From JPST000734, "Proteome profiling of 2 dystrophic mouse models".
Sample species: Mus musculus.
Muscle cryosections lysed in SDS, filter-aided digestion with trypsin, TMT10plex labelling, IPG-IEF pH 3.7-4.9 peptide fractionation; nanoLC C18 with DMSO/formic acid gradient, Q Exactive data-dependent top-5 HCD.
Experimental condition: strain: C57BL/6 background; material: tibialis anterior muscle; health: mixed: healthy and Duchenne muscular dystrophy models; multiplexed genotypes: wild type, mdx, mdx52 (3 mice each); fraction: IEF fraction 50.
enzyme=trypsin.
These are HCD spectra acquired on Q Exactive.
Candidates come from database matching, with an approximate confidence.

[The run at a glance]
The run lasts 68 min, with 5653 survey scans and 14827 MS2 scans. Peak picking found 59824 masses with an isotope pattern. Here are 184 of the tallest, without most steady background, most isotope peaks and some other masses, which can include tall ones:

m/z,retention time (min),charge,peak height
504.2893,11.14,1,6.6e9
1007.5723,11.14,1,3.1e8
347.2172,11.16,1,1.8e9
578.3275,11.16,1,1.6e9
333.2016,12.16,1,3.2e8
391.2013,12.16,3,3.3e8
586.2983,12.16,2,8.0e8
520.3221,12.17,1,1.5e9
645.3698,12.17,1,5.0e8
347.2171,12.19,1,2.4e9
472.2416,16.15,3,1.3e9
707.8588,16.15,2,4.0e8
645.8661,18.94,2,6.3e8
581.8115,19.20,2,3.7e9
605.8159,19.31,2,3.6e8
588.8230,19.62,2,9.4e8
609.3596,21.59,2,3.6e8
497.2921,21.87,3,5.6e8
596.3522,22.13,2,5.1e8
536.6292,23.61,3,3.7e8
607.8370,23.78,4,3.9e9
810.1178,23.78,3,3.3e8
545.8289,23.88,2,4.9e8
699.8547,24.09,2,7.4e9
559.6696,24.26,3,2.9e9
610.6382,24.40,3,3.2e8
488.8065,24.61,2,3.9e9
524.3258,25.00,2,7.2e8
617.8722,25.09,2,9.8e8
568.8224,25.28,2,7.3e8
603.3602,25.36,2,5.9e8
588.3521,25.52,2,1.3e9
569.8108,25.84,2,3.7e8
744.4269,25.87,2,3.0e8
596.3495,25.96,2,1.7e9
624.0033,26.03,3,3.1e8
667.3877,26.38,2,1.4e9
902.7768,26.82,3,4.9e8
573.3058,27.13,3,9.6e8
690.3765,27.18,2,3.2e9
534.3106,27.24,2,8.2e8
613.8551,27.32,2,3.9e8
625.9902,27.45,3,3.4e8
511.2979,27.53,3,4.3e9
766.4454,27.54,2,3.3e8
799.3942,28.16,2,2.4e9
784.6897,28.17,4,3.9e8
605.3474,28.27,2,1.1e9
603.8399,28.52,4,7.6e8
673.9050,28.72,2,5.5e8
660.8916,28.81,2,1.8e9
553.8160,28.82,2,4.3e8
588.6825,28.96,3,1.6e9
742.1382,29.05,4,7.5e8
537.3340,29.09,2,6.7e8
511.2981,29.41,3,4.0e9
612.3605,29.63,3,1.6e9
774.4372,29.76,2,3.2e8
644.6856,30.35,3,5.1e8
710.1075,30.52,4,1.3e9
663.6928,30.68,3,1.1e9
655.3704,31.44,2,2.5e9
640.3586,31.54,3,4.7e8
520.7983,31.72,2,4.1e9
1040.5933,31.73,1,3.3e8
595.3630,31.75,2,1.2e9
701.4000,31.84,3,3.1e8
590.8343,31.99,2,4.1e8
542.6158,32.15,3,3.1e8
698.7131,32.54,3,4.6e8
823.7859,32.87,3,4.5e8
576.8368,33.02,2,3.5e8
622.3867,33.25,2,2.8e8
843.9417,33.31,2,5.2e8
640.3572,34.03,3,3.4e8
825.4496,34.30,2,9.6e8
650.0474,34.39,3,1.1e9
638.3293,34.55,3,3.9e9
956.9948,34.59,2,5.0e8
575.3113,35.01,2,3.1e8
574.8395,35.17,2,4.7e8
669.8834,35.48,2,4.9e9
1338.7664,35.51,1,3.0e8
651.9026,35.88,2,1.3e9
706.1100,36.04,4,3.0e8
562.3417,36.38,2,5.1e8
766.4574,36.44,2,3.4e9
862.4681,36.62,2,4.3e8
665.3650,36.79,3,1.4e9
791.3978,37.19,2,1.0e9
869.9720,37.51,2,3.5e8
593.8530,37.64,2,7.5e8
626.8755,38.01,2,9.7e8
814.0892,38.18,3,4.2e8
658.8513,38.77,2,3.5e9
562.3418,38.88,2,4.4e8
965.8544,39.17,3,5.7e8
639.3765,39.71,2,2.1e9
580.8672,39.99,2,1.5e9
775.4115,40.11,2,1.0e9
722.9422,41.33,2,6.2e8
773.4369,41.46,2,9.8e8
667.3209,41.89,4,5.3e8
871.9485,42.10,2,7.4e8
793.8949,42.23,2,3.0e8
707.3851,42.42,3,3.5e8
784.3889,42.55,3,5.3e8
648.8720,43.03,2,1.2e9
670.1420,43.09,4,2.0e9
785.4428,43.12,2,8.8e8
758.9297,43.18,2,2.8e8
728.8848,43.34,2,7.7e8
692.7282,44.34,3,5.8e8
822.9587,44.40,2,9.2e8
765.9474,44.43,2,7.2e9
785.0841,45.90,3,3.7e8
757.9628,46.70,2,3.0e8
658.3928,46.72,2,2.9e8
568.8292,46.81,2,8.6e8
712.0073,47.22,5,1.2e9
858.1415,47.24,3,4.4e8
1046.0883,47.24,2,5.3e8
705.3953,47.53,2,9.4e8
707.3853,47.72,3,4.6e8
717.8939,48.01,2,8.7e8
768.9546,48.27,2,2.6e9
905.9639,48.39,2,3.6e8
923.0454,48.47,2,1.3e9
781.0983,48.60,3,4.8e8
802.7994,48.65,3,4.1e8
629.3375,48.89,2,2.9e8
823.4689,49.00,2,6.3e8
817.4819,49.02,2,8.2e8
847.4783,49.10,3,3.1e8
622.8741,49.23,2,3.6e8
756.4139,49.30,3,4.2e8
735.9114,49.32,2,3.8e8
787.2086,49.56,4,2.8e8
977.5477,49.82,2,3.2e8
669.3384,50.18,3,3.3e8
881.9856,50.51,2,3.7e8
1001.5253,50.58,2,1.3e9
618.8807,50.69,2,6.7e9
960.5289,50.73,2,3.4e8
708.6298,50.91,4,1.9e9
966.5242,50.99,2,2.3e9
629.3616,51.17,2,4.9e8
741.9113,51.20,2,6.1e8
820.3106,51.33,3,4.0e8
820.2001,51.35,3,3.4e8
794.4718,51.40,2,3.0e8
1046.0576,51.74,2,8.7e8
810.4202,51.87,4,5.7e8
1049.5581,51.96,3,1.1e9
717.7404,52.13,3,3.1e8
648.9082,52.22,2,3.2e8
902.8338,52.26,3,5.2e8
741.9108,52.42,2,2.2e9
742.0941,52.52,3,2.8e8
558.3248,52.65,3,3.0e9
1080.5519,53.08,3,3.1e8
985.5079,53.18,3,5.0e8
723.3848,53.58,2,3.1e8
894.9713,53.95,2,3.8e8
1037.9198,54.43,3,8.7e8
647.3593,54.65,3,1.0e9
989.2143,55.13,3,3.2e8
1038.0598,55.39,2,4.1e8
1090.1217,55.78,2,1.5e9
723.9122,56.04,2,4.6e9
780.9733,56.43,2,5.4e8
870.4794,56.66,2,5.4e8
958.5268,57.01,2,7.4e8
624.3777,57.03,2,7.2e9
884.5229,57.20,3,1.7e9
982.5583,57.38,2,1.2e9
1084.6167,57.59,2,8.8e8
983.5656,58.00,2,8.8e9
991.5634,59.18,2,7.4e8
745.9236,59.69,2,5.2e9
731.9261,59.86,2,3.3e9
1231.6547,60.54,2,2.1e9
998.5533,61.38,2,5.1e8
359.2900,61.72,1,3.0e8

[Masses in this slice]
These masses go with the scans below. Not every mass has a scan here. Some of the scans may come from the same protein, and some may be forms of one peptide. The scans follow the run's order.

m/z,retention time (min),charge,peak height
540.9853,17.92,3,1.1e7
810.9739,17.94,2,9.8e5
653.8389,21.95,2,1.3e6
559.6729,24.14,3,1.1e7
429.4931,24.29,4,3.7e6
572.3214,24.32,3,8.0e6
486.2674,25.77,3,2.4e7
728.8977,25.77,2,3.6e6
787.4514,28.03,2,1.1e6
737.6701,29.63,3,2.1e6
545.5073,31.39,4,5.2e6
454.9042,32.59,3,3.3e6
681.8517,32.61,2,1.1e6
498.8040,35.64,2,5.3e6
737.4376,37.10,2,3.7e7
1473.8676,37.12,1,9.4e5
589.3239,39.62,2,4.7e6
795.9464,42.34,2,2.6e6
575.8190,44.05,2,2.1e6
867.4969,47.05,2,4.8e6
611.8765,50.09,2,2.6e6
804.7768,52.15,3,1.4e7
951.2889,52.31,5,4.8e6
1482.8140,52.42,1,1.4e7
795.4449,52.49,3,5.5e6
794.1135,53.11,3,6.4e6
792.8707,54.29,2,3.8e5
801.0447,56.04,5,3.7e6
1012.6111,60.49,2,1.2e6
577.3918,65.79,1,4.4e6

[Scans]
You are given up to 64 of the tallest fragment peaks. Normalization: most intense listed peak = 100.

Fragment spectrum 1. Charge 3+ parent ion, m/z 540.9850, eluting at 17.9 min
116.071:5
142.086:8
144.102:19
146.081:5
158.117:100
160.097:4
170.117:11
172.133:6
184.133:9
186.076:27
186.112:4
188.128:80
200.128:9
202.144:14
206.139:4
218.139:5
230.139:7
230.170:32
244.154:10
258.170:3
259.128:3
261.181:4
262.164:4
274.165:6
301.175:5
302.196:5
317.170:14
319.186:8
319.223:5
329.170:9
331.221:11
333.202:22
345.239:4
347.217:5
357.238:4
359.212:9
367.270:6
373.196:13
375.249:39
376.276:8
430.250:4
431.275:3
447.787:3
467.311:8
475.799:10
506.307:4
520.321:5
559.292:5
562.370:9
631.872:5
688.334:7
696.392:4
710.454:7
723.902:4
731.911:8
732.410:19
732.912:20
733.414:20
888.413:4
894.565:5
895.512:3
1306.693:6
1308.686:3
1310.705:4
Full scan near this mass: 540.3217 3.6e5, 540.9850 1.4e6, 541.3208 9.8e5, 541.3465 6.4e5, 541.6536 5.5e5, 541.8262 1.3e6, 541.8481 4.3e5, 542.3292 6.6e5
Assignments:
230.170: cleaved tag
331.221: a1
359.212: b1
467.311: y4²⁺
376.276: y1
688.334: b4
367.270: y2²⁺
559.292: b3
631.872: y7²⁺
430.250: b2
888.413: b6
Potential peptides:
- [TMT6plex]-EAEEAEK[TMT6plex]K[TMT6plex] [90%]
Source protein: RWD domain-containing protein 1 (Rwdd1, Q9CQK7)

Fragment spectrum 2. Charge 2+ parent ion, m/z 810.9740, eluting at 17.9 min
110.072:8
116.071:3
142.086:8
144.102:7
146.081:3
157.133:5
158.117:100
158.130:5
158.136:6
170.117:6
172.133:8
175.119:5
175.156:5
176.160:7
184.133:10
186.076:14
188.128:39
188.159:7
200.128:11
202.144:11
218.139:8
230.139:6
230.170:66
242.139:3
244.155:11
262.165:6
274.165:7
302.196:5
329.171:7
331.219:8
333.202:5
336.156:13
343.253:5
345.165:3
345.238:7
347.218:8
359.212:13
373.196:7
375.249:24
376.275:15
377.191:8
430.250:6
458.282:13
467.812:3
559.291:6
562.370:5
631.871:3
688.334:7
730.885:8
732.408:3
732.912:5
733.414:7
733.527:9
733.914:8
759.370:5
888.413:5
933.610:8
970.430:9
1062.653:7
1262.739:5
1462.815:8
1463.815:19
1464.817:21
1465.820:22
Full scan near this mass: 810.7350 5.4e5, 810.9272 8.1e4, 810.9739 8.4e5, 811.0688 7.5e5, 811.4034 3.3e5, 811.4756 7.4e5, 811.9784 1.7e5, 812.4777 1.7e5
The same neutral mass as scan 1, at another charge and at about the same time. The peaks in common include scan 1's b1, b2, b3, b4, b6, y1 and y7²⁺.
Assignments:
230.170: cleaved tag
376.275: y1
359.212: b1
733.527: y2
933.610: y4
331.219: a1
1062.653: y5
688.334: b4
559.291: b3
430.250: b2
1262.739: y7
759.370: b5
888.413: b6
631.871: y7²⁺
Potential peptides:
- [TMT6plex]-EAEEAEK[TMT6plex]K[TMT6plex] [90%]
Source protein: RWD domain-containing protein 1 (Rwdd1, Q9CQK7)

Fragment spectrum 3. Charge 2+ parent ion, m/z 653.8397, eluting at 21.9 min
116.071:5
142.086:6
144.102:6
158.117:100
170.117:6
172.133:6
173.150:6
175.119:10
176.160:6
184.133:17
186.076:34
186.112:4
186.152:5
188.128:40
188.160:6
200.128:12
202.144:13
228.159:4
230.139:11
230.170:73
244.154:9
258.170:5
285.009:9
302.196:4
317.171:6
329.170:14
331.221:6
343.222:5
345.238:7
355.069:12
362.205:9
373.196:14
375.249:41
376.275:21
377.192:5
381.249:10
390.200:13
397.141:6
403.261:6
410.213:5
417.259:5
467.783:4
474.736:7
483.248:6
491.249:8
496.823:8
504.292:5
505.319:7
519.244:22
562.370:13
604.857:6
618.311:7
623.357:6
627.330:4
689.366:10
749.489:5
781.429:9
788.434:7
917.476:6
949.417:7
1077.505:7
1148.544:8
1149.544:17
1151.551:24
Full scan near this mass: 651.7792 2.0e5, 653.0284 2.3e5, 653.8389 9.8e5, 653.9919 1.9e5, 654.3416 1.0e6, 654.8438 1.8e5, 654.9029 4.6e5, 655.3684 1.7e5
Assignments:
230.170: cleaved tag
519.244: b2
376.275: y1
390.200: b1
689.366: y4
362.205: a1
491.249: a2
788.434: y5
618.311: b3
505.319: y2
917.476: y6
Potential peptides:
- [TMT6plex]-C[Carbamidomethyl]EVSD[Dehydrated]EK[TMT6plex] [30%]
- [TMT6plex]-C[Carbamidomethyl]EVS[Dehydrated]DEK[TMT6plex] [5%]
The site of the modification is ambiguous.
Source protein: Myosin-binding protein C, fast-type (Mybpc2, Q5XKE0), if the peptide is right

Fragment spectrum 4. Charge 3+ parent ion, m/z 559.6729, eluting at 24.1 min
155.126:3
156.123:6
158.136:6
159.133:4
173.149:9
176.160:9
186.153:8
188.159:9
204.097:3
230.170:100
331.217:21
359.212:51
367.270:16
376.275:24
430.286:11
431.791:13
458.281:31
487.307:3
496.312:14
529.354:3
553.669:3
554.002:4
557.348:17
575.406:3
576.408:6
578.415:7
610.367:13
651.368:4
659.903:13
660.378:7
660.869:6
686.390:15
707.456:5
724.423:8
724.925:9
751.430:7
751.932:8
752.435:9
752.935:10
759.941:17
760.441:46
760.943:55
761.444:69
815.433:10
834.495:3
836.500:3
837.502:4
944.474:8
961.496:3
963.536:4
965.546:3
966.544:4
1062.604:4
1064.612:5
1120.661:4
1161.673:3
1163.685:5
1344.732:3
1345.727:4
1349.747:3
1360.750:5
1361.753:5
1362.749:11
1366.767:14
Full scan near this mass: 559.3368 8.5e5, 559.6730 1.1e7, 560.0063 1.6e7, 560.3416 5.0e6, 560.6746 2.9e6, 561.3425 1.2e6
Assignments:
230.170: cleaved tag
359.212: b1
458.281: b2
376.275: y1
331.217: a1
557.348: b3
367.270: y2²⁺
686.390: b4
496.312: y4²⁺
431.791: y3²⁺
659.903: y7²⁺
610.367: y6²⁺
430.286: a2
815.433: b5
944.474: b6
651.368: b7²⁺
554.002: prec-H2O³⁺ isotope
1120.661: y5
487.307: y4-H2O²⁺
529.354: a3
553.669: prec-H2O³⁺
Potential peptides:
- [TMT6plex]-EVVEEEK[TMT6plex]K[TMT6plex] [99%]
Source protein: Myosin-binding protein C, fast-type (Mybpc2, Q5XKE0)

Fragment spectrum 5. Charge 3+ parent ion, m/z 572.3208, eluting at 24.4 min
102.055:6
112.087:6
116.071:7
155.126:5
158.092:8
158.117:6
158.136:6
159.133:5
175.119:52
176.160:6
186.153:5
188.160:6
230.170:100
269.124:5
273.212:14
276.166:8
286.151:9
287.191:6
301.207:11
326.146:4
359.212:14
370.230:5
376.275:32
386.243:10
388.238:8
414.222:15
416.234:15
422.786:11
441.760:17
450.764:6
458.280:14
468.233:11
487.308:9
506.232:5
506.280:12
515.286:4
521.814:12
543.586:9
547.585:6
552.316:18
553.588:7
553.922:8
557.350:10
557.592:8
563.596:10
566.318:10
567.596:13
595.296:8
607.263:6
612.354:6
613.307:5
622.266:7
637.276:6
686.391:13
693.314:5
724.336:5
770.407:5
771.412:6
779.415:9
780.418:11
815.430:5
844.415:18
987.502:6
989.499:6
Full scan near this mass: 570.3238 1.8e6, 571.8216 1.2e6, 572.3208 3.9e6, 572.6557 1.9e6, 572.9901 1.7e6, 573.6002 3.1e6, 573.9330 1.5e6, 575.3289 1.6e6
Relative to scan 4, this peptide measures about 37.94 Da heavier. The peaks in common include scan 4's b1, b2, b3, b4, b5 and y1. Moved by the same mass, divided by the ion's charge: scan 4's y3²⁺ to 450.764, y4²⁺ to 515.286.
Assignments:
230.170: cleaved tag
376.275: y1
441.760: y3-H2O²⁺
359.212: b1
458.280: b2
686.391: b4
506.280: y4-H2O²⁺
557.350: b3
566.318: prec-H2O³⁺
102.055: imm. E
450.764: y3²⁺
815.430: b5
515.286: y4²⁺
Potential peptides:
- [TMT6plex]-EVVEEEK[TMT6plex]K[TMT6plex] with a calcium ion in place of two protons (+37.947 Da) (unlocalised) [90%]
Source protein: Myosin-binding protein C, fast-type (Mybpc2, Q5XKE0)

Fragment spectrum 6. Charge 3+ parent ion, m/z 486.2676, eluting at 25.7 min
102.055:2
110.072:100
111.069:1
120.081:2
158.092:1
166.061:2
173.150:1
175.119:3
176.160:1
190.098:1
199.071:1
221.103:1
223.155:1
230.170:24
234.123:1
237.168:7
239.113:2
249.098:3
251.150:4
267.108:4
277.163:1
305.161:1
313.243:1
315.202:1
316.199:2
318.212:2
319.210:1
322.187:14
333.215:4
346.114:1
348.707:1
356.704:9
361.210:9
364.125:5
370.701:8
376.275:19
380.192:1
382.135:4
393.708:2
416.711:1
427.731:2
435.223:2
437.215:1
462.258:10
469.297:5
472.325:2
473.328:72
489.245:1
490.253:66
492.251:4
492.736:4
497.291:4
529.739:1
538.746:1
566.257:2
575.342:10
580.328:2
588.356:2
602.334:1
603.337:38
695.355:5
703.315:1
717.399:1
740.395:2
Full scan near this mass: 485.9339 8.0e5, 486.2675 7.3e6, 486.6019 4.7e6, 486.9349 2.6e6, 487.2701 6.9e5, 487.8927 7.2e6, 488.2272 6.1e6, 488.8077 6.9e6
Assignments:
110.072: imm. H
473.328: y2
490.253: b2
603.337: b3
230.170: cleaved tag
376.275: y1
462.258: a2
575.342: a3
361.210: b1
370.701: b4²⁺
237.168: y2²⁺
364.125: HED-H2O internal
267.108: HE internal
492.736: b6²⁺
333.215: a1
251.150: IH internal
382.135: HED internal
249.098: HE-H2O internal
588.356: y3
102.055: imm. E
740.395: b4
435.223: b5²⁺
427.731: y5²⁺
239.113: HE-CO internal
717.399: y4
380.192: EIH internal
223.155: IH-CO internal
Potential peptides:
- [TMT6plex]-MEIHEDPK[TMT6plex] [99%]
Source protein: Myosin-binding protein C, fast-type (Mybpc2, Q5XKE0)

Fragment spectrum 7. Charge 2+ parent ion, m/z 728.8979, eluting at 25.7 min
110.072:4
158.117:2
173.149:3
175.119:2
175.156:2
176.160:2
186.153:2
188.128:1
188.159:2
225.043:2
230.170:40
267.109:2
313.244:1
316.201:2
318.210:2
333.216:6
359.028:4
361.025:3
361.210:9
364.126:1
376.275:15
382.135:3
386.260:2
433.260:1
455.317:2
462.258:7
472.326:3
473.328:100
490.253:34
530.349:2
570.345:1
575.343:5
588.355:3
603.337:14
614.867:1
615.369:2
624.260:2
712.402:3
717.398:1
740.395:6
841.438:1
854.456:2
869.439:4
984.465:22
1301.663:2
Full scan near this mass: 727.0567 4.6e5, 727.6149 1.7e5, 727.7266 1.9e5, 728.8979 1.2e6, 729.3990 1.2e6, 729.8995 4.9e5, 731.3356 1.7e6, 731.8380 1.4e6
The same neutral mass as scan 6, at another charge and at about the same time. The peaks in common include that scan's b1, b2, b3, b4, y1, y2, y3 and y4.
Assignments:
473.328: y2
230.170: cleaved tag
490.253: b2
984.465: b6
376.275: y1
603.337: b3
361.210: b1
462.258: a2
333.216: a1
740.395: b4
575.343: a3
869.439: b5
110.072: imm. H
588.355: y3
712.402: a4
382.135: HED internal
854.456: y5
455.317: y2-H2O
267.109: HE internal
364.126: HED-H2O internal
570.345: y3-H2O
717.398: y4
841.438: a5
Potential peptides:
- [TMT6plex]-MEIHEDPK[TMT6plex] [99%]
Source protein: Myosin-binding protein C, fast-type (Mybpc2, Q5XKE0)

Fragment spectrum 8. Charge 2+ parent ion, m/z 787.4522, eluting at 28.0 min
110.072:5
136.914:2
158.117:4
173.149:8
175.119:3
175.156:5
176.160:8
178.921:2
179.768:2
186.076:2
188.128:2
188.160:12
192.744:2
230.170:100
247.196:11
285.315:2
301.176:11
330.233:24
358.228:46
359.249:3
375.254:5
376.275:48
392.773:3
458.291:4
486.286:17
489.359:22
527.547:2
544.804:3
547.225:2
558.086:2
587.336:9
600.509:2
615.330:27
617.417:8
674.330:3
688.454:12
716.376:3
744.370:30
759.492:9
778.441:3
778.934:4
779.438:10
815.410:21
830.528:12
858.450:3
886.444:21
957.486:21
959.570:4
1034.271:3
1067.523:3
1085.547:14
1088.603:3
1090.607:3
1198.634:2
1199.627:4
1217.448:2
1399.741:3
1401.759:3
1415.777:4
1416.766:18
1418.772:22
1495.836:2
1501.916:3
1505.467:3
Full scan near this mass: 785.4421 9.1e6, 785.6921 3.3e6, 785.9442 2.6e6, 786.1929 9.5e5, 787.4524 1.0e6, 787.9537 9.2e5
Assignments:
230.170: cleaved tag
376.275: y1
358.228: b1
744.370: b4
615.330: b3
330.233: a1
489.359: y2
815.410: b5
886.444: b6
957.486: b7
486.286: b2
1085.547: b8
688.454: y4
830.528: y6
759.492: y5
587.336: a3
617.417: y3
458.291: a2
959.570: y7
778.934: prec-NH3²⁺
778.441: prec-H2O²⁺
716.376: a4
359.249: y1-NH3
1067.523: b8-H2O
858.450: a6
1198.634: b9
Potential peptides:
- [TMT6plex]-QQEEAAAQLK[TMT6plex] [99%]
Source protein: Regulator of nonsense transcripts 2 (Upf2, A2AT37)

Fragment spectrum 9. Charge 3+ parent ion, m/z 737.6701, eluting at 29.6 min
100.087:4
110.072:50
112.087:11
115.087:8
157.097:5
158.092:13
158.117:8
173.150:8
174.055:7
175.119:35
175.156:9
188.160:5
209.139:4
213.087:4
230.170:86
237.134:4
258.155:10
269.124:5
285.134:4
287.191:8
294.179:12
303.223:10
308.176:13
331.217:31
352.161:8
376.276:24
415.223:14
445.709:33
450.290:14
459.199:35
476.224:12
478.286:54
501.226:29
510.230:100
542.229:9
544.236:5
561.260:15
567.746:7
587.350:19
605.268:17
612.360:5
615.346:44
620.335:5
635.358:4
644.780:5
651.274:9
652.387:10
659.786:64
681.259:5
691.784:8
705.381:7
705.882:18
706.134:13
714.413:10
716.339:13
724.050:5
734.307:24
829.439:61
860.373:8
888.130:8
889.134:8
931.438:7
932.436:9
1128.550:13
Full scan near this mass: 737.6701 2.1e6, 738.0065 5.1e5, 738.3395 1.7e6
Assignments:
510.230: y7-CH4SO²⁺
230.170: cleaved tag
659.786: y10-CH4SO²⁺
829.439: b5
478.286: b2
110.072: imm. H
615.346: b3
175.119: y1
331.217: b1
734.307: y5-CH4SO
587.350: a3
605.268: y4-CH4SO
415.223: b5²⁺
450.290: a2
308.176: b3²⁺
158.092: y1-NH3
1128.550: b8
716.339: prec-CH4SO³⁺
476.224: y3-CH4SO
112.087: imm. R-NH3
714.413: b4
303.223: a1
258.155: y2-CH4SO
542.229: y7²⁺
352.161: HVD internal
691.784: y10²⁺
544.236: EREE internal
Potential peptides:
- [TMT6plex]-TFHVDSPDEREEW[Dioxidation]M[Oxidation]R [85%]
Source protein: RAC-beta serine/threonine-protein kinase (Akt2, Q60823)

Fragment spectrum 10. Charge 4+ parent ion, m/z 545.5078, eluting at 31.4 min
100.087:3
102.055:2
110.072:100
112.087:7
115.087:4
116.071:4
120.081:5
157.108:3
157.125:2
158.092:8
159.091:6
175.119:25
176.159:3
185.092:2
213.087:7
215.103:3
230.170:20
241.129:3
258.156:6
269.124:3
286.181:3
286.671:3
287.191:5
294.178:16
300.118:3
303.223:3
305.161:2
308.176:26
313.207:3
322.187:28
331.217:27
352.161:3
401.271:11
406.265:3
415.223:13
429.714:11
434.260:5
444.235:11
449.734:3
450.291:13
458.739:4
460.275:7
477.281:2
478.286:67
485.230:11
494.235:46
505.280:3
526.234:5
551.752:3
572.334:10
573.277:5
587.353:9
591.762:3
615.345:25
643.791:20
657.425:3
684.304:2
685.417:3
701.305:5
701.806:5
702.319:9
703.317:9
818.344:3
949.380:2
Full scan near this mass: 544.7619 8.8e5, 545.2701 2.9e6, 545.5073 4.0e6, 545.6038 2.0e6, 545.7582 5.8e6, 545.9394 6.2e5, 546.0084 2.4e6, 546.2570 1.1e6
Compared with scan 9, this peptide measures about 31.99 Da lighter. Recurring here: that scan's b1, b2, b3, b3²⁺, b5²⁺ and y1. Shifted by that mass, divided by the ion's charge: that scan's y7²⁺ to 526.234.
Assignments:
110.072: imm. H
478.286: b2
494.235: y7-CH4SO²⁺
331.217: b1
308.176: b3²⁺
175.119: y1
615.345: b3
230.170: cleaved tag
450.291: a2
415.223: b5²⁺
444.235: y3-CH4SO
587.353: a3
702.319: y5-CH4SO
158.092: y1-NH3
460.275: b2-H2O
213.087: PD internal
112.087: imm. R-NH3
258.156: y2-CH4SO
159.091: imm. W
526.234: y7²⁺
573.277: y4-CH4SO
120.081: imm. F
458.739: b6²⁺
303.223: a1
352.161: HVD internal
215.103: VD internal
449.734: b6-H2O²⁺
157.108: y1-H2O
300.118: DSP internal
185.092: SP internal
102.055: imm. E
Potential peptides:
- [TMT6plex]-TFHVDSPDEREEWM[Oxidation]R [98%]
Source protein: RAC-beta serine/threonine-protein kinase (Akt2, Q60823)

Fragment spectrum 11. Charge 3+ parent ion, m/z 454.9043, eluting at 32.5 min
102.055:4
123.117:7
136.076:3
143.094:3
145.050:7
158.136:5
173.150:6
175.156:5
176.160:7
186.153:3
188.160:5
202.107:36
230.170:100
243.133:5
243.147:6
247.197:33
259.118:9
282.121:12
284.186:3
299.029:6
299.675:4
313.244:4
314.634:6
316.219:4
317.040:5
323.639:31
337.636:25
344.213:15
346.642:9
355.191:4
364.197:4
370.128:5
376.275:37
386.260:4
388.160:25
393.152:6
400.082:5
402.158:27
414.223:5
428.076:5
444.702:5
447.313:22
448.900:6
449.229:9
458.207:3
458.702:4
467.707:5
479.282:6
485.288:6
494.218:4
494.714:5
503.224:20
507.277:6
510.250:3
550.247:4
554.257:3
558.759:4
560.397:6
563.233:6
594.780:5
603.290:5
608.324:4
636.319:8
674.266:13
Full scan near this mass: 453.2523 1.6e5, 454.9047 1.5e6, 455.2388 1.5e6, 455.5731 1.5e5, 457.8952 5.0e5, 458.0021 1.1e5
Assignments:
230.170: cleaved tag
376.275: y1
447.313: y2
344.213: b1
674.266: b3
449.229: prec-NH3³⁺
448.900: prec-H2O³⁺
560.397: y3
507.277: b2
479.282: a2
316.219: a1
102.055: imm. E
510.250: y6²⁺
136.076: imm. Y
Potential peptides:
- [TMT6plex]-NYEEIAK[TMT6plex] with a calcium ion in place of two protons (+37.947 Da) (unlocalised) [90%]
Source protein: Transmembrane emp24 domain-containing protein 10 (Tmed10, Q9D1D4)

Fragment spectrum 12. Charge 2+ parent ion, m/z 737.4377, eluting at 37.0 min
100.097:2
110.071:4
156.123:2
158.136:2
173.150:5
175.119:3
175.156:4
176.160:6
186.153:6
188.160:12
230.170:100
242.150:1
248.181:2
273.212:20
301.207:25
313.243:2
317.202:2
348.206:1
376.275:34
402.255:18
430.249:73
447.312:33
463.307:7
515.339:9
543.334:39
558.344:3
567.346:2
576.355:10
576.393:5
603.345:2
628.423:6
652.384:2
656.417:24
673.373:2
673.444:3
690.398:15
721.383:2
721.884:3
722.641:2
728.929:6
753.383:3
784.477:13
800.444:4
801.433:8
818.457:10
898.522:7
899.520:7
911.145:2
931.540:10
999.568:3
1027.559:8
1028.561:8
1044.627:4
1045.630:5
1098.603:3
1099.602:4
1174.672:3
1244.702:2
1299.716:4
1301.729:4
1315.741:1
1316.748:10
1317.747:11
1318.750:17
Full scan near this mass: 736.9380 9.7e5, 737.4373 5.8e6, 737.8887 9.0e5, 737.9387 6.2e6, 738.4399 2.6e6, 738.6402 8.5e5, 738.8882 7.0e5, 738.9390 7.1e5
Assignments:
230.170: cleaved tag
430.249: b2
543.334: b3
376.275: y1
447.312: y2
301.207: b1
656.417: b4
273.212: a1
402.255: a2
690.398: y4
784.477: b5
818.457: y5
931.540: y6
576.355: y3
515.339: a3
801.433: y5-NH3
1028.561: b7 isotope
1027.559: b7
899.520: b6 isotope
898.522: b6
628.423: a4
728.929: prec-NH3²⁺
1045.630: y7 isotope
1044.627: y7
800.444: y5-H2O
1099.602: b8 isotope
1098.603: b8
558.344: y3-H2O
999.568: a7
673.373: y4-NH3
242.150: LQ internal
Potential peptides:
- [TMT6plex]-AELLQNEAK[TMT6plex] [99%]
Source protein: Laminin subunit beta-1 (Lamb1, P02469)

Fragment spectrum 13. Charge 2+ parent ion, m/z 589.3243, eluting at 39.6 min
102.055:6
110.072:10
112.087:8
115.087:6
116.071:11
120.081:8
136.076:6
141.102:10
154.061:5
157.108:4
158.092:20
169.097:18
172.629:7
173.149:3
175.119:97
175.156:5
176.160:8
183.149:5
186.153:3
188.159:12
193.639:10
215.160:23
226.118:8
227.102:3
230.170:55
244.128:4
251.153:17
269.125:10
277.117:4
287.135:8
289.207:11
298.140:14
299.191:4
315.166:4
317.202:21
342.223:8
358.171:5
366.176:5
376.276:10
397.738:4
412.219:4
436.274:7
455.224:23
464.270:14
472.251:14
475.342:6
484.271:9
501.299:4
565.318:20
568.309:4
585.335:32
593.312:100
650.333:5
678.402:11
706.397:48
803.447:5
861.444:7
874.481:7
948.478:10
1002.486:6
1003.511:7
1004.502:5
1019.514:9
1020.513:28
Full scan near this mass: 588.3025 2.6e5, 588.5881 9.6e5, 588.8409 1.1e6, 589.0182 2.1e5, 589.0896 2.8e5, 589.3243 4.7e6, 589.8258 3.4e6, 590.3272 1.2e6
Assignments:
593.312: b3
175.119: y1
230.170: cleaved tag
706.397: b4
585.335: y5
455.224: y4-NH3
317.202: b1
158.092: y1-NH3
565.318: a3
169.097: PA internal
464.270: b2
472.251: y4
298.140: PAE internal
678.402: a4
289.207: a1
141.102: PA-CO internal
120.081: imm. F
112.087: imm. R-NH3
287.135: y2-NH3
861.444: y7
874.481: b6
436.274: a2
102.055: imm. E
803.447: b5
358.171: y3-NH3
157.108: y1-H2O
568.309: y5-NH3
277.117: FQ[Deamidated] internal
Potential peptides:
- [TMT6plex]-SFQ[Deamidated]LPAER [99%]
Source protein: Nidogen-1 (Nid1, P10493)

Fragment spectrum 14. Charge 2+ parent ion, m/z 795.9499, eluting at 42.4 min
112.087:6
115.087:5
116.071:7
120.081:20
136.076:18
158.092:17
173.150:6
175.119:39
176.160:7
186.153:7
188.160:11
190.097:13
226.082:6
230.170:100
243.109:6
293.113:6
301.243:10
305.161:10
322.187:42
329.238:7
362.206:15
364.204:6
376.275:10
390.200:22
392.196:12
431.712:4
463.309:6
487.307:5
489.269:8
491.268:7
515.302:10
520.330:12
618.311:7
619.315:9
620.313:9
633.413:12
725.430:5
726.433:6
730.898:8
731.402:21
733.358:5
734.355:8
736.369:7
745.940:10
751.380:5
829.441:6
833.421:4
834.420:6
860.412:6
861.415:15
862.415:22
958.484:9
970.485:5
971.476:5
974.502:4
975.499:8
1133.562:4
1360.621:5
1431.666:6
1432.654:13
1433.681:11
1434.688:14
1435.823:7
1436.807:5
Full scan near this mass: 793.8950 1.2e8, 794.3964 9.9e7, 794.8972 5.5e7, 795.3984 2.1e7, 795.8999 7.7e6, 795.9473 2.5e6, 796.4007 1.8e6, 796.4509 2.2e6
Assignments:
230.170: cleaved tag
633.413: y4
520.330: y3
376.275: y1
515.302: b2
958.484: b5
463.309: y2
829.441: b4
487.307: a2
Potential peptides:
- [TMT6plex]-GK[Succinyl]WQELGSK[TMT6plex] [40%]
Source protein: Myosin-binding protein C, fast-type (Mybpc2, Q5XKE0), if the peptide is right

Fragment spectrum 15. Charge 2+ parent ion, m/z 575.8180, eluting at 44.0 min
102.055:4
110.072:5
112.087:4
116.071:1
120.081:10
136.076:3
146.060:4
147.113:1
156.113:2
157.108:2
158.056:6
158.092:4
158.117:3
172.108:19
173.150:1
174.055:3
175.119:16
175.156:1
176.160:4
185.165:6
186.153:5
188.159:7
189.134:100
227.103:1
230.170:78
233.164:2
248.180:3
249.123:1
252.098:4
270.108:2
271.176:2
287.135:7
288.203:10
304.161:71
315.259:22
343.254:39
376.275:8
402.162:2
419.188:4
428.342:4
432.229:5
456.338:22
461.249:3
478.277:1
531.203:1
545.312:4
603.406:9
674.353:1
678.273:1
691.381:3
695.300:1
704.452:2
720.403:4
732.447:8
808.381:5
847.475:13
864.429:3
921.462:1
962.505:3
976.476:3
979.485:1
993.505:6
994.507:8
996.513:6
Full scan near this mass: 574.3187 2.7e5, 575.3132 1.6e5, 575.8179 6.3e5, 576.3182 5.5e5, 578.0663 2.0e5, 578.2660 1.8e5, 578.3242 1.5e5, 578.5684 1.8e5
Assignments:
230.170: cleaved tag
304.161: y2
343.254: b1
456.338: b2
315.259: a1
175.119: y1
847.475: b5
120.081: imm. F
603.406: b3
732.447: b4
287.135: y2-NH3
808.381: y6
102.055: imm. E
158.092: y1-NH3
419.188: y3
428.342: a2
112.087: imm. R-NH3
157.108: y1-H2O
704.452: a4
402.162: y3-NH3
531.203: y4-NH3
678.273: y5-NH3
695.300: y5
Potential peptides:
- [TMT6plex]-IIFEDD[Methyl]R [85%]
- [TMT6plex]-IIFEDDR[Methyl] [5%]
The site of the modification is ambiguous.
Source protein: Adenosine 5'-monophosphoramidase HINT1 (Hint1, P70349)

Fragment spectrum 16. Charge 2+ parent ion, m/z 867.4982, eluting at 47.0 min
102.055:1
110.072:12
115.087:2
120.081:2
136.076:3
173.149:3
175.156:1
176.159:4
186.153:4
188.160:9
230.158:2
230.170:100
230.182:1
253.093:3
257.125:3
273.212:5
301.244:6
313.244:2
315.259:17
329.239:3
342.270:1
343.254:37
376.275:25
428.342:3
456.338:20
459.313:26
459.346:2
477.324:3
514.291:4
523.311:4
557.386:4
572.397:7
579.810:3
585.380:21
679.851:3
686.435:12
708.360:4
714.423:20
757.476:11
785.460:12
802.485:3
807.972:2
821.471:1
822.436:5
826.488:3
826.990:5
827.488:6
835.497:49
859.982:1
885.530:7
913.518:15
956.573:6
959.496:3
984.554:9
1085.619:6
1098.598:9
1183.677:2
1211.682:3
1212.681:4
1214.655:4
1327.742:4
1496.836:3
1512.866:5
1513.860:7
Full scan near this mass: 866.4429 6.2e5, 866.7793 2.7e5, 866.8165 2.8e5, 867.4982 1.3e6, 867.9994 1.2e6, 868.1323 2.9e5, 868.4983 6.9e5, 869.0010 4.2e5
Assignments:
230.170: cleaved tag
835.497: prec-CH4SO²⁺
343.254: b1
459.313: y2-CH4SO
376.275: y1
585.380: b3
456.338: b2
714.423: b4
315.259: a1
913.518: b6
785.460: b5
686.435: y4-CH4SO
757.476: y5-CH4SO
984.554: b7
1098.598: b8
885.530: a6
572.397: y3-CH4SO
956.573: y7-CH4SO
1085.619: y8-CH4SO
1327.742: y10-CH4SO
523.311: y2
557.386: a3
1214.655: y9-CH4SO
1212.681: b9 isotope
428.342: a2
1211.682: b9
102.055: imm. E
821.471: y5
Potential peptides:
- [TMT6plex]-LLEEAQANIM[Oxidation]K[TMT6plex] [99%]
Source protein: Sickle tail protein (Skt, A2AQ25)

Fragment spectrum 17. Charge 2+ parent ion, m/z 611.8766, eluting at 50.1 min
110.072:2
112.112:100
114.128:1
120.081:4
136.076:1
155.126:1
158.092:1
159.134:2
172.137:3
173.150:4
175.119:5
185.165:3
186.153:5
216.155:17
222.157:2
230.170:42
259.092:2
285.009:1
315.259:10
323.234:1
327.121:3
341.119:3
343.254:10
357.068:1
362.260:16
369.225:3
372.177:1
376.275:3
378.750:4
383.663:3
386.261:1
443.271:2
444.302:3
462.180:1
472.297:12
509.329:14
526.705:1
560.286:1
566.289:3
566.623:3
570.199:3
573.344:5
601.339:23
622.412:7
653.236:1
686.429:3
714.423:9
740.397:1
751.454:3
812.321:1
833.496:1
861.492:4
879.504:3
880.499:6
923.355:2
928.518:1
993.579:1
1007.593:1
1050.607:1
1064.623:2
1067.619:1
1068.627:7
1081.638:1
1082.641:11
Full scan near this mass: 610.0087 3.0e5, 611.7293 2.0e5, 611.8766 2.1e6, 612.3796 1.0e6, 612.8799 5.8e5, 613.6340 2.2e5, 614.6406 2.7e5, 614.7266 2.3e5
Assignments: none
Potential peptides: unidentified

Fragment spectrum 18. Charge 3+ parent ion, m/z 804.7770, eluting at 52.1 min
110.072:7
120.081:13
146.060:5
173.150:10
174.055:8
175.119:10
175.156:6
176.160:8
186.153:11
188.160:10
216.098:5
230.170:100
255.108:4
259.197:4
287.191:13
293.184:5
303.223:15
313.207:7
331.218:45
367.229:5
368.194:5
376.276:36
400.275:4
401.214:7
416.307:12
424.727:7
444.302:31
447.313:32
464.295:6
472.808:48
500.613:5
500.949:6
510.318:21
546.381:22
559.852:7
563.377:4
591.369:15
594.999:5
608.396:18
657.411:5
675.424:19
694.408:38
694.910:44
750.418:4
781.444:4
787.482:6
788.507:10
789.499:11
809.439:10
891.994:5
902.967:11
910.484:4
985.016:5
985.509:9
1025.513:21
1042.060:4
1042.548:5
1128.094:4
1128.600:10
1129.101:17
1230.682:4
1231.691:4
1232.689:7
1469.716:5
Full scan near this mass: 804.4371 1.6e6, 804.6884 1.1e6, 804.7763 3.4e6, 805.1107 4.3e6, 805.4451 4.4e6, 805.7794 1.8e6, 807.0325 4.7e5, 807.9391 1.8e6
Assignments:
230.170: cleaved tag
472.808: y6²⁺
331.218: b1
694.910: y10²⁺ isotope
694.408: y10²⁺
376.276: y1
447.313: y2
444.302: b2
546.381: y3
1025.513: b6
675.424: y4
591.369: b3
303.223: a1
120.081: imm. F
416.307: a2
902.967: y13-NH3²⁺
788.507: y5
809.439: b4
464.295: y6-NH3²⁺
216.098: SQ internal
985.016: y14²⁺
657.411: y4-H2O
910.484: b5
781.444: a4
563.377: a3
Potential peptides:
- [TMT6plex]-TIFW[Dioxidation]TDSQLDRIEVAK[TMT6plex] [90%]
Source protein: Nidogen-1 (Nid1, P10493)

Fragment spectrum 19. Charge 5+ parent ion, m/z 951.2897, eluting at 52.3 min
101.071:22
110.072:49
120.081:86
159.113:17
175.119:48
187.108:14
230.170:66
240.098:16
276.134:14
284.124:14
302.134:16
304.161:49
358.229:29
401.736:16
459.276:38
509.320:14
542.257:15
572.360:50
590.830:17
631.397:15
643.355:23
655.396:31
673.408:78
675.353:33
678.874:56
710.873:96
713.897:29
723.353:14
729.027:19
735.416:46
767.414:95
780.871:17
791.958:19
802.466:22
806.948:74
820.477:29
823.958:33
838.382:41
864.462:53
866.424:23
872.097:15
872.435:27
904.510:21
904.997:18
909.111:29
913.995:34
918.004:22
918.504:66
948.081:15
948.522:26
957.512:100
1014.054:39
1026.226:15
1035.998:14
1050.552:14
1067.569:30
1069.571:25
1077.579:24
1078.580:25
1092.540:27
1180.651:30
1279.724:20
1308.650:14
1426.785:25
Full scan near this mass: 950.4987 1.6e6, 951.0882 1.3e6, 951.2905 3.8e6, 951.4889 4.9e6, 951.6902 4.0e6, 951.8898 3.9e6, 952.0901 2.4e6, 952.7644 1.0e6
Assignments:
957.512: y14²⁺
120.081: imm. F
673.408: b4
806.948: y11²⁺
230.170: cleaved tag
864.462: y12²⁺
572.360: b3
110.072: imm. H
304.161: y2
175.119: y1
838.382: b12²⁺
1014.054: y15²⁺
459.276: b2
913.995: y13²⁺
655.396: b4-H2O
1067.569: y6
1180.651: y7
820.477: b5
358.229: b1
909.111: b22³⁺
713.897: y9²⁺
1092.540: b17²⁺
1069.571: y16-NH3²⁺
1426.785: y9
1078.580: b7 isotope
1077.579: b7
866.424: b21³⁺
101.071: imm. Q
802.466: b5-H2O
904.510: y5
1279.724: y8
904.997: y13-H2O²⁺
159.113: SV-CO internal
590.830: y7²⁺
780.871: b11²⁺
302.134: SVD internal
1026.226: y25³⁺
542.257: PSTQQ internal
276.134: FQ internal
284.124: SVD-H2O internal
187.108: SV internal
723.353: b10²⁺
1308.650: b9
1035.998: b16²⁺
Potential peptides:
- [TMT6plex]-QTITFQEC[Carbamidomethyl]AHDDARPALPSTQQLSVDSVFVLYNK[TMT6plex]EER at M+1 [98%]
Source protein: Nidogen-1 (Nid1, P10493)

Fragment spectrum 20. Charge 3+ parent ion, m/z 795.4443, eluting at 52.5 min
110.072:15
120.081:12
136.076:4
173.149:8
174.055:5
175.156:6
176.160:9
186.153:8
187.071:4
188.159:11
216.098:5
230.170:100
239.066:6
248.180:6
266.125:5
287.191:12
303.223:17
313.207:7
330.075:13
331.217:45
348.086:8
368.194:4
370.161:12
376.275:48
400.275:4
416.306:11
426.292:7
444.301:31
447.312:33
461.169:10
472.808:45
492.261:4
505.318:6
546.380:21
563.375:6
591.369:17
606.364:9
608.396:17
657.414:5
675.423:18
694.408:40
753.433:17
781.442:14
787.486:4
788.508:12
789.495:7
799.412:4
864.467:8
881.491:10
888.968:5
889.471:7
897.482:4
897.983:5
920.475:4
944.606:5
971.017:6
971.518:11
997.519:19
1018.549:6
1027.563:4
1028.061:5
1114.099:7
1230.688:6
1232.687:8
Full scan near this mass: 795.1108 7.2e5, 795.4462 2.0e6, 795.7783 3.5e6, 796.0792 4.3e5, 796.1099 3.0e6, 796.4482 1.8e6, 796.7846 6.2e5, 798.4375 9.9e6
Against scan 18, this peptide measures about 28.00 Da lighter. Shared peaks include scan 18's b3, y1, y2, y3, y4, y5, y6²⁺ and y10²⁺. Shifted by that mass, divided by the ion's charge: that scan's b4 to 781.442, b6 to 997.519, y14²⁺ to 971.017.
Assignments:
230.170: cleaved tag
376.275: y1
472.808: y6²⁺
331.217: b1
694.408: y10²⁺
447.312: y2
444.301: b2
546.380: y3
997.519: b6
675.423: y4
303.223: a1
591.369: b3
781.442: b4
120.081: imm. F
788.508: y5
971.518: y14²⁺ isotope
416.306: a2
426.292: b2-H2O
889.471: y13-NH3²⁺ isotope
1018.549: y15-H2O²⁺
563.375: a3
971.017: y14²⁺
1028.061: y15²⁺ isotope
216.098: SQ internal
944.606: y6
897.983: y13²⁺ isotope
888.968: y13-NH3²⁺
657.414: y4-H2O
897.482: y13²⁺
1027.563: y15²⁺
Potential peptides:
- [TMT6plex]-TIFW[Trp->Kynurenin]TDSQLDRIEVAK[TMT6plex] [90%]
Source protein: Nidogen-1 (Nid1, P10493)

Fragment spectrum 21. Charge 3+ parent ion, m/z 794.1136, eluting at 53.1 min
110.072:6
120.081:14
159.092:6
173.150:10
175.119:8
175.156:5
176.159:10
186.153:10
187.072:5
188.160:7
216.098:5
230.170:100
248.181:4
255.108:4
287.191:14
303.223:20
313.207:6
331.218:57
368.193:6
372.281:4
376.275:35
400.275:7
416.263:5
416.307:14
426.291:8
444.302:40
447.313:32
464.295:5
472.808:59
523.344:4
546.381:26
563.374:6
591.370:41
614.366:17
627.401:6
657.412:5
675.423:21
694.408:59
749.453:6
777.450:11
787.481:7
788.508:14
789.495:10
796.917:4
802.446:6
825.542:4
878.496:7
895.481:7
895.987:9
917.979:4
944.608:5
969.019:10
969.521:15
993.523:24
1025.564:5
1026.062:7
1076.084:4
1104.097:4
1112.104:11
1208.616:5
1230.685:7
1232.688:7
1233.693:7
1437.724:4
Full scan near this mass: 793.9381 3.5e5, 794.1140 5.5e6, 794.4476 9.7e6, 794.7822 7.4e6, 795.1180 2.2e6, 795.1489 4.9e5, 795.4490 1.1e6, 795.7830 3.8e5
Compared with scan 20, the neutral mass is about 3.99 Da lighter. Shared peaks include that scan's y1, y2, y3, y4, y5, y6, y6²⁺ and y10²⁺. Moved by the same mass, divided by the ion's charge: scan 20's b4 to 777.450, b6 to 993.523, y13²⁺ to 895.481, y14²⁺ to 969.019, y15²⁺ to 1025.564.
Assignments:
230.170: cleaved tag
472.808: y6²⁺
694.408: y10²⁺
331.218: b1
591.370: b3
444.302: b2
376.275: y1
447.313: y2
546.381: y3
993.523: b6
675.423: y4
303.223: a1
969.521: y14²⁺ isotope
788.508: y5
120.081: imm. F
416.307: a2
777.450: b4
969.019: y14²⁺
895.987: y13²⁺ isotope
426.291: b2-H2O
878.496: b5
1026.062: y15²⁺ isotope
895.481: y13²⁺
563.374: a3
159.092: imm. W
749.453: a4
802.446: y12²⁺
464.295: y6-NH3²⁺
216.098: SQ internal
944.608: y6
657.412: y4-H2O
1208.616: b8
1025.564: y15²⁺
917.979: b13²⁺
796.917: b11²⁺
Potential peptides:
- [TMT6plex]-TIFWTDSQLDRIEVAK[TMT6plex] [99%]
Source protein: Nidogen-1 (Nid1, P10493)

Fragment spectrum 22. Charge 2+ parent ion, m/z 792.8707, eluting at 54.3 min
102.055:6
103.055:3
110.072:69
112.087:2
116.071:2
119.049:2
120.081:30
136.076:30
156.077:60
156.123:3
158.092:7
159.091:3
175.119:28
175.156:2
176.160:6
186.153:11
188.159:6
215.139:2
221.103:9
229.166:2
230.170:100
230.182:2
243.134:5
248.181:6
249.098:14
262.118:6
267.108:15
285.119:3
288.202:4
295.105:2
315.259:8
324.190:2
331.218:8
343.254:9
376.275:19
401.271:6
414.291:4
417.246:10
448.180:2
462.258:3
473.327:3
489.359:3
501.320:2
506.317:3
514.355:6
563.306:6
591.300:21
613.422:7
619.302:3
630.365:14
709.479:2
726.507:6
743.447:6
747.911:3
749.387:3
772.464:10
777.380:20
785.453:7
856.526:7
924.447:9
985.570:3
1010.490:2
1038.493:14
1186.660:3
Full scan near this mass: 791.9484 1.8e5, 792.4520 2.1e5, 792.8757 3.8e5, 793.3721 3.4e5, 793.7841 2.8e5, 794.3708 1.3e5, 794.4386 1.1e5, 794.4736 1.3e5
Assignments:
230.170: cleaved tag
110.072: imm. H
156.077: y1
136.076: imm. Y
120.081: imm. F
591.300: b3
777.380: b4
267.108: y2-H2O
1038.493: b6
924.447: b5
331.218: b1
262.118: FN internal
563.306: a3
102.055: imm. E
159.091: imm. W
749.387: a4
285.119: y2
462.258: b2
448.180: y3
1010.490: a6
Potential peptides:
- [TMT6plex]-TMEWFNVYEH [99%]
Source protein: Myosin-binding protein C, fast-type (Mybpc2, Q5XKE0)

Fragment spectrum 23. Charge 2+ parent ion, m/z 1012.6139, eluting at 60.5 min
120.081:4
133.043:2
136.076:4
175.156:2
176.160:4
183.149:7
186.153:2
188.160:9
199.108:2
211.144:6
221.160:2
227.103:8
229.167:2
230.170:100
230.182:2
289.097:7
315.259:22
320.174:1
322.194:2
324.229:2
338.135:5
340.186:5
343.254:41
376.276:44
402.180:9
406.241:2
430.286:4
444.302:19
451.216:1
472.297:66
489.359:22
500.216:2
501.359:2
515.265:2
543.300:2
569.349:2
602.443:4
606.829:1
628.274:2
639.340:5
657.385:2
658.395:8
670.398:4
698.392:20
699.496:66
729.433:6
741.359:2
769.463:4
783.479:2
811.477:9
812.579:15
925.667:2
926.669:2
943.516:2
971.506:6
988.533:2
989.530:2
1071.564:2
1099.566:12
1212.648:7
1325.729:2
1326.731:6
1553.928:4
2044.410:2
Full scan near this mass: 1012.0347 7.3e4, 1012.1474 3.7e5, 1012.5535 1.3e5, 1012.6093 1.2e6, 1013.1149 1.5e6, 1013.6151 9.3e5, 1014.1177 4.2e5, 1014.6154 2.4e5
Assignments:
230.170: cleaved tag
699.496: y4
472.297: b2
376.276: y1
343.254: b1
489.359: y2
315.259: a1
698.392: b4
444.302: a2
812.579: y5
1099.566: b7
811.477: b5
402.180: LC[Carbamidomethyl]Q internal
227.103: EP internal
289.097: C[Carbamidomethyl]Q internal
183.149: LP-CO internal
1212.648: b8
971.506: b6
211.144: LP internal
340.186: PEL internal
670.398: a4
602.443: y3
628.274: PELC[Carbamidomethyl]Q internal
741.359: PELC[Carbamidomethyl]QI internal
1071.564: a7
133.043: imm. C(cam)
569.349: b3
199.108: EP-CO internal
500.216: PELC[Carbamidomethyl] internal
324.229: ILP internal
515.265: LC[Carbamidomethyl]QI internal
1325.729: b9
943.516: a6
783.479: a5
926.669: y6 isotope
925.667: y6
Potential peptides:
- [TMT6plex]-LEPELC[Carbamidomethyl]QILPLLK[TMT6plex] [99%]
Source protein: Toll-like receptor 3 (Tlr3, Q99MB1)

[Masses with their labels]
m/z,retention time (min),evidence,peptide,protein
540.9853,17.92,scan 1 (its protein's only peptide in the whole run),[TMT6plex]-EAEEAEK[TMT6plex]K[TMT6plex],Rwdd1 (rests on one peptide)
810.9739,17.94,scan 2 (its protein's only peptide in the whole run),[TMT6plex]-EAEEAEK[TMT6plex]K[TMT6plex],Rwdd1 (rests on one peptide)
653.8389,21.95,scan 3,[TMT6plex]-C[Carbamidomethyl]EVSD[Dehydrated]EK[TMT6plex] (only a guess),"Mybpc2, if the peptide is right"
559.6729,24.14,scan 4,[TMT6plex]-EVVEEEK[TMT6plex]K[TMT6plex],Mybpc2
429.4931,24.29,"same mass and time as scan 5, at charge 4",[TMT6plex]-EVVEEEK[TMT6plex]K[TMT6plex] with a calcium ion in place of two protons (+37.947 Da) (unlocalised),Mybpc2
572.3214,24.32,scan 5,[TMT6plex]-EVVEEEK[TMT6plex]K[TMT6plex] with a calcium ion in place of two protons (+37.947 Da); the site is not settled,Mybpc2
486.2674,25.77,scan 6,[TMT6plex]-MEIHEDPK[TMT6plex],Mybpc2
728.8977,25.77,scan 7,[TMT6plex]-MEIHEDPK[TMT6plex],Mybpc2
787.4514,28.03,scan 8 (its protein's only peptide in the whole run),[TMT6plex]-QQEEAAAQLK[TMT6plex],Upf2 (rests on one peptide)
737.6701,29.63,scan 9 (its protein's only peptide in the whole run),[TMT6plex]-TFHVDSPDEREEW[Dioxidation]M[Oxidation]R,Akt2 (rests on one peptide)
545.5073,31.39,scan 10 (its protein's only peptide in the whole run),[TMT6plex]-TFHVDSPDEREEWM[Oxidation]R,Akt2 (rests on one peptide)
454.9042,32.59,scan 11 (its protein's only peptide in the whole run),"[TMT6plex]-NYEEIAK[TMT6plex] and a calcium ion in place of two protons (+37.947 Da), position not fixed by the fragments",Tmed10 (rests on one peptide)
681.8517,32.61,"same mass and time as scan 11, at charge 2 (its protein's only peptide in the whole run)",[TMT6plex]-NYEEIAK[TMT6plex] with a calcium ion in place of two protons (+37.947 Da); the site is not settled,Tmed10 (rests on one peptide)
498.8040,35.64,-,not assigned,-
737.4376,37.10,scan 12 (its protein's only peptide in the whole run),[TMT6plex]-AELLQNEAK[TMT6plex],Lamb1 (rests on one peptide)
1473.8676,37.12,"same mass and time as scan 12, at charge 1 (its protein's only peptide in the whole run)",[TMT6plex]-AELLQNEAK[TMT6plex],Lamb1 (rests on one peptide)
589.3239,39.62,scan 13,[TMT6plex]-SFQ[Deamidated]LPAER,Nid1
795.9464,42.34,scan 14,[TMT6plex]-GK[Succinyl]WQELGSK[TMT6plex] (only a guess),"Mybpc2, if the peptide is right"
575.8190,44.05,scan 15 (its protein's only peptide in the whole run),[TMT6plex]-IIFEDD[Methyl]R (site uncertain),Hint1 (rests on one peptide)
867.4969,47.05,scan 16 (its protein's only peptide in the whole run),[TMT6plex]-LLEEAQANIM[Oxidation]K[TMT6plex],Skt (rests on one peptide)
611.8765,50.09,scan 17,not assigned,-
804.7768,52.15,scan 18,[TMT6plex]-TIFW[Dioxidation]TDSQLDRIEVAK[TMT6plex],Nid1
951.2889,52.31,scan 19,[TMT6plex]-QTITFQEC[Carbamidomethyl]AHDDARPALPSTQQLSVDSVFVLYNK[TMT6plex]EER at M+1,Nid1
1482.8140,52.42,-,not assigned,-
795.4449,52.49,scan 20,[TMT6plex]-TIFW[Trp->Kynurenin]TDSQLDRIEVAK[TMT6plex],Nid1
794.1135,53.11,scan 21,[TMT6plex]-TIFWTDSQLDRIEVAK[TMT6plex],Nid1
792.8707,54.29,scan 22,[TMT6plex]-TMEWFNVYEH,Mybpc2
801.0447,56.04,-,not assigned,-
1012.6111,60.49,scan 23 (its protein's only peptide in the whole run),[TMT6plex]-LEPELC[Carbamidomethyl]QILPLLK[TMT6plex],Tlr3 (rests on one peptide)
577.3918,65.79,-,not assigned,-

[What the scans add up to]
- Scans 4, 5, 6, 7 and 22: 3 peptides of Myosin-binding protein C, fast-type (Mybpc2, Q5XKE0). These scans cover residues 188-195, 971-980 and 1081-1088 of its 1136 residues. Scans 3 and 14 may belong here too.
- Scans 13, 18, 19, 20 and 21: 3 peptides of Nidogen-1 (Nid1, P10493). These scans cover residues 350-357, 609-645 and 1032-1047 of its 1245 residues.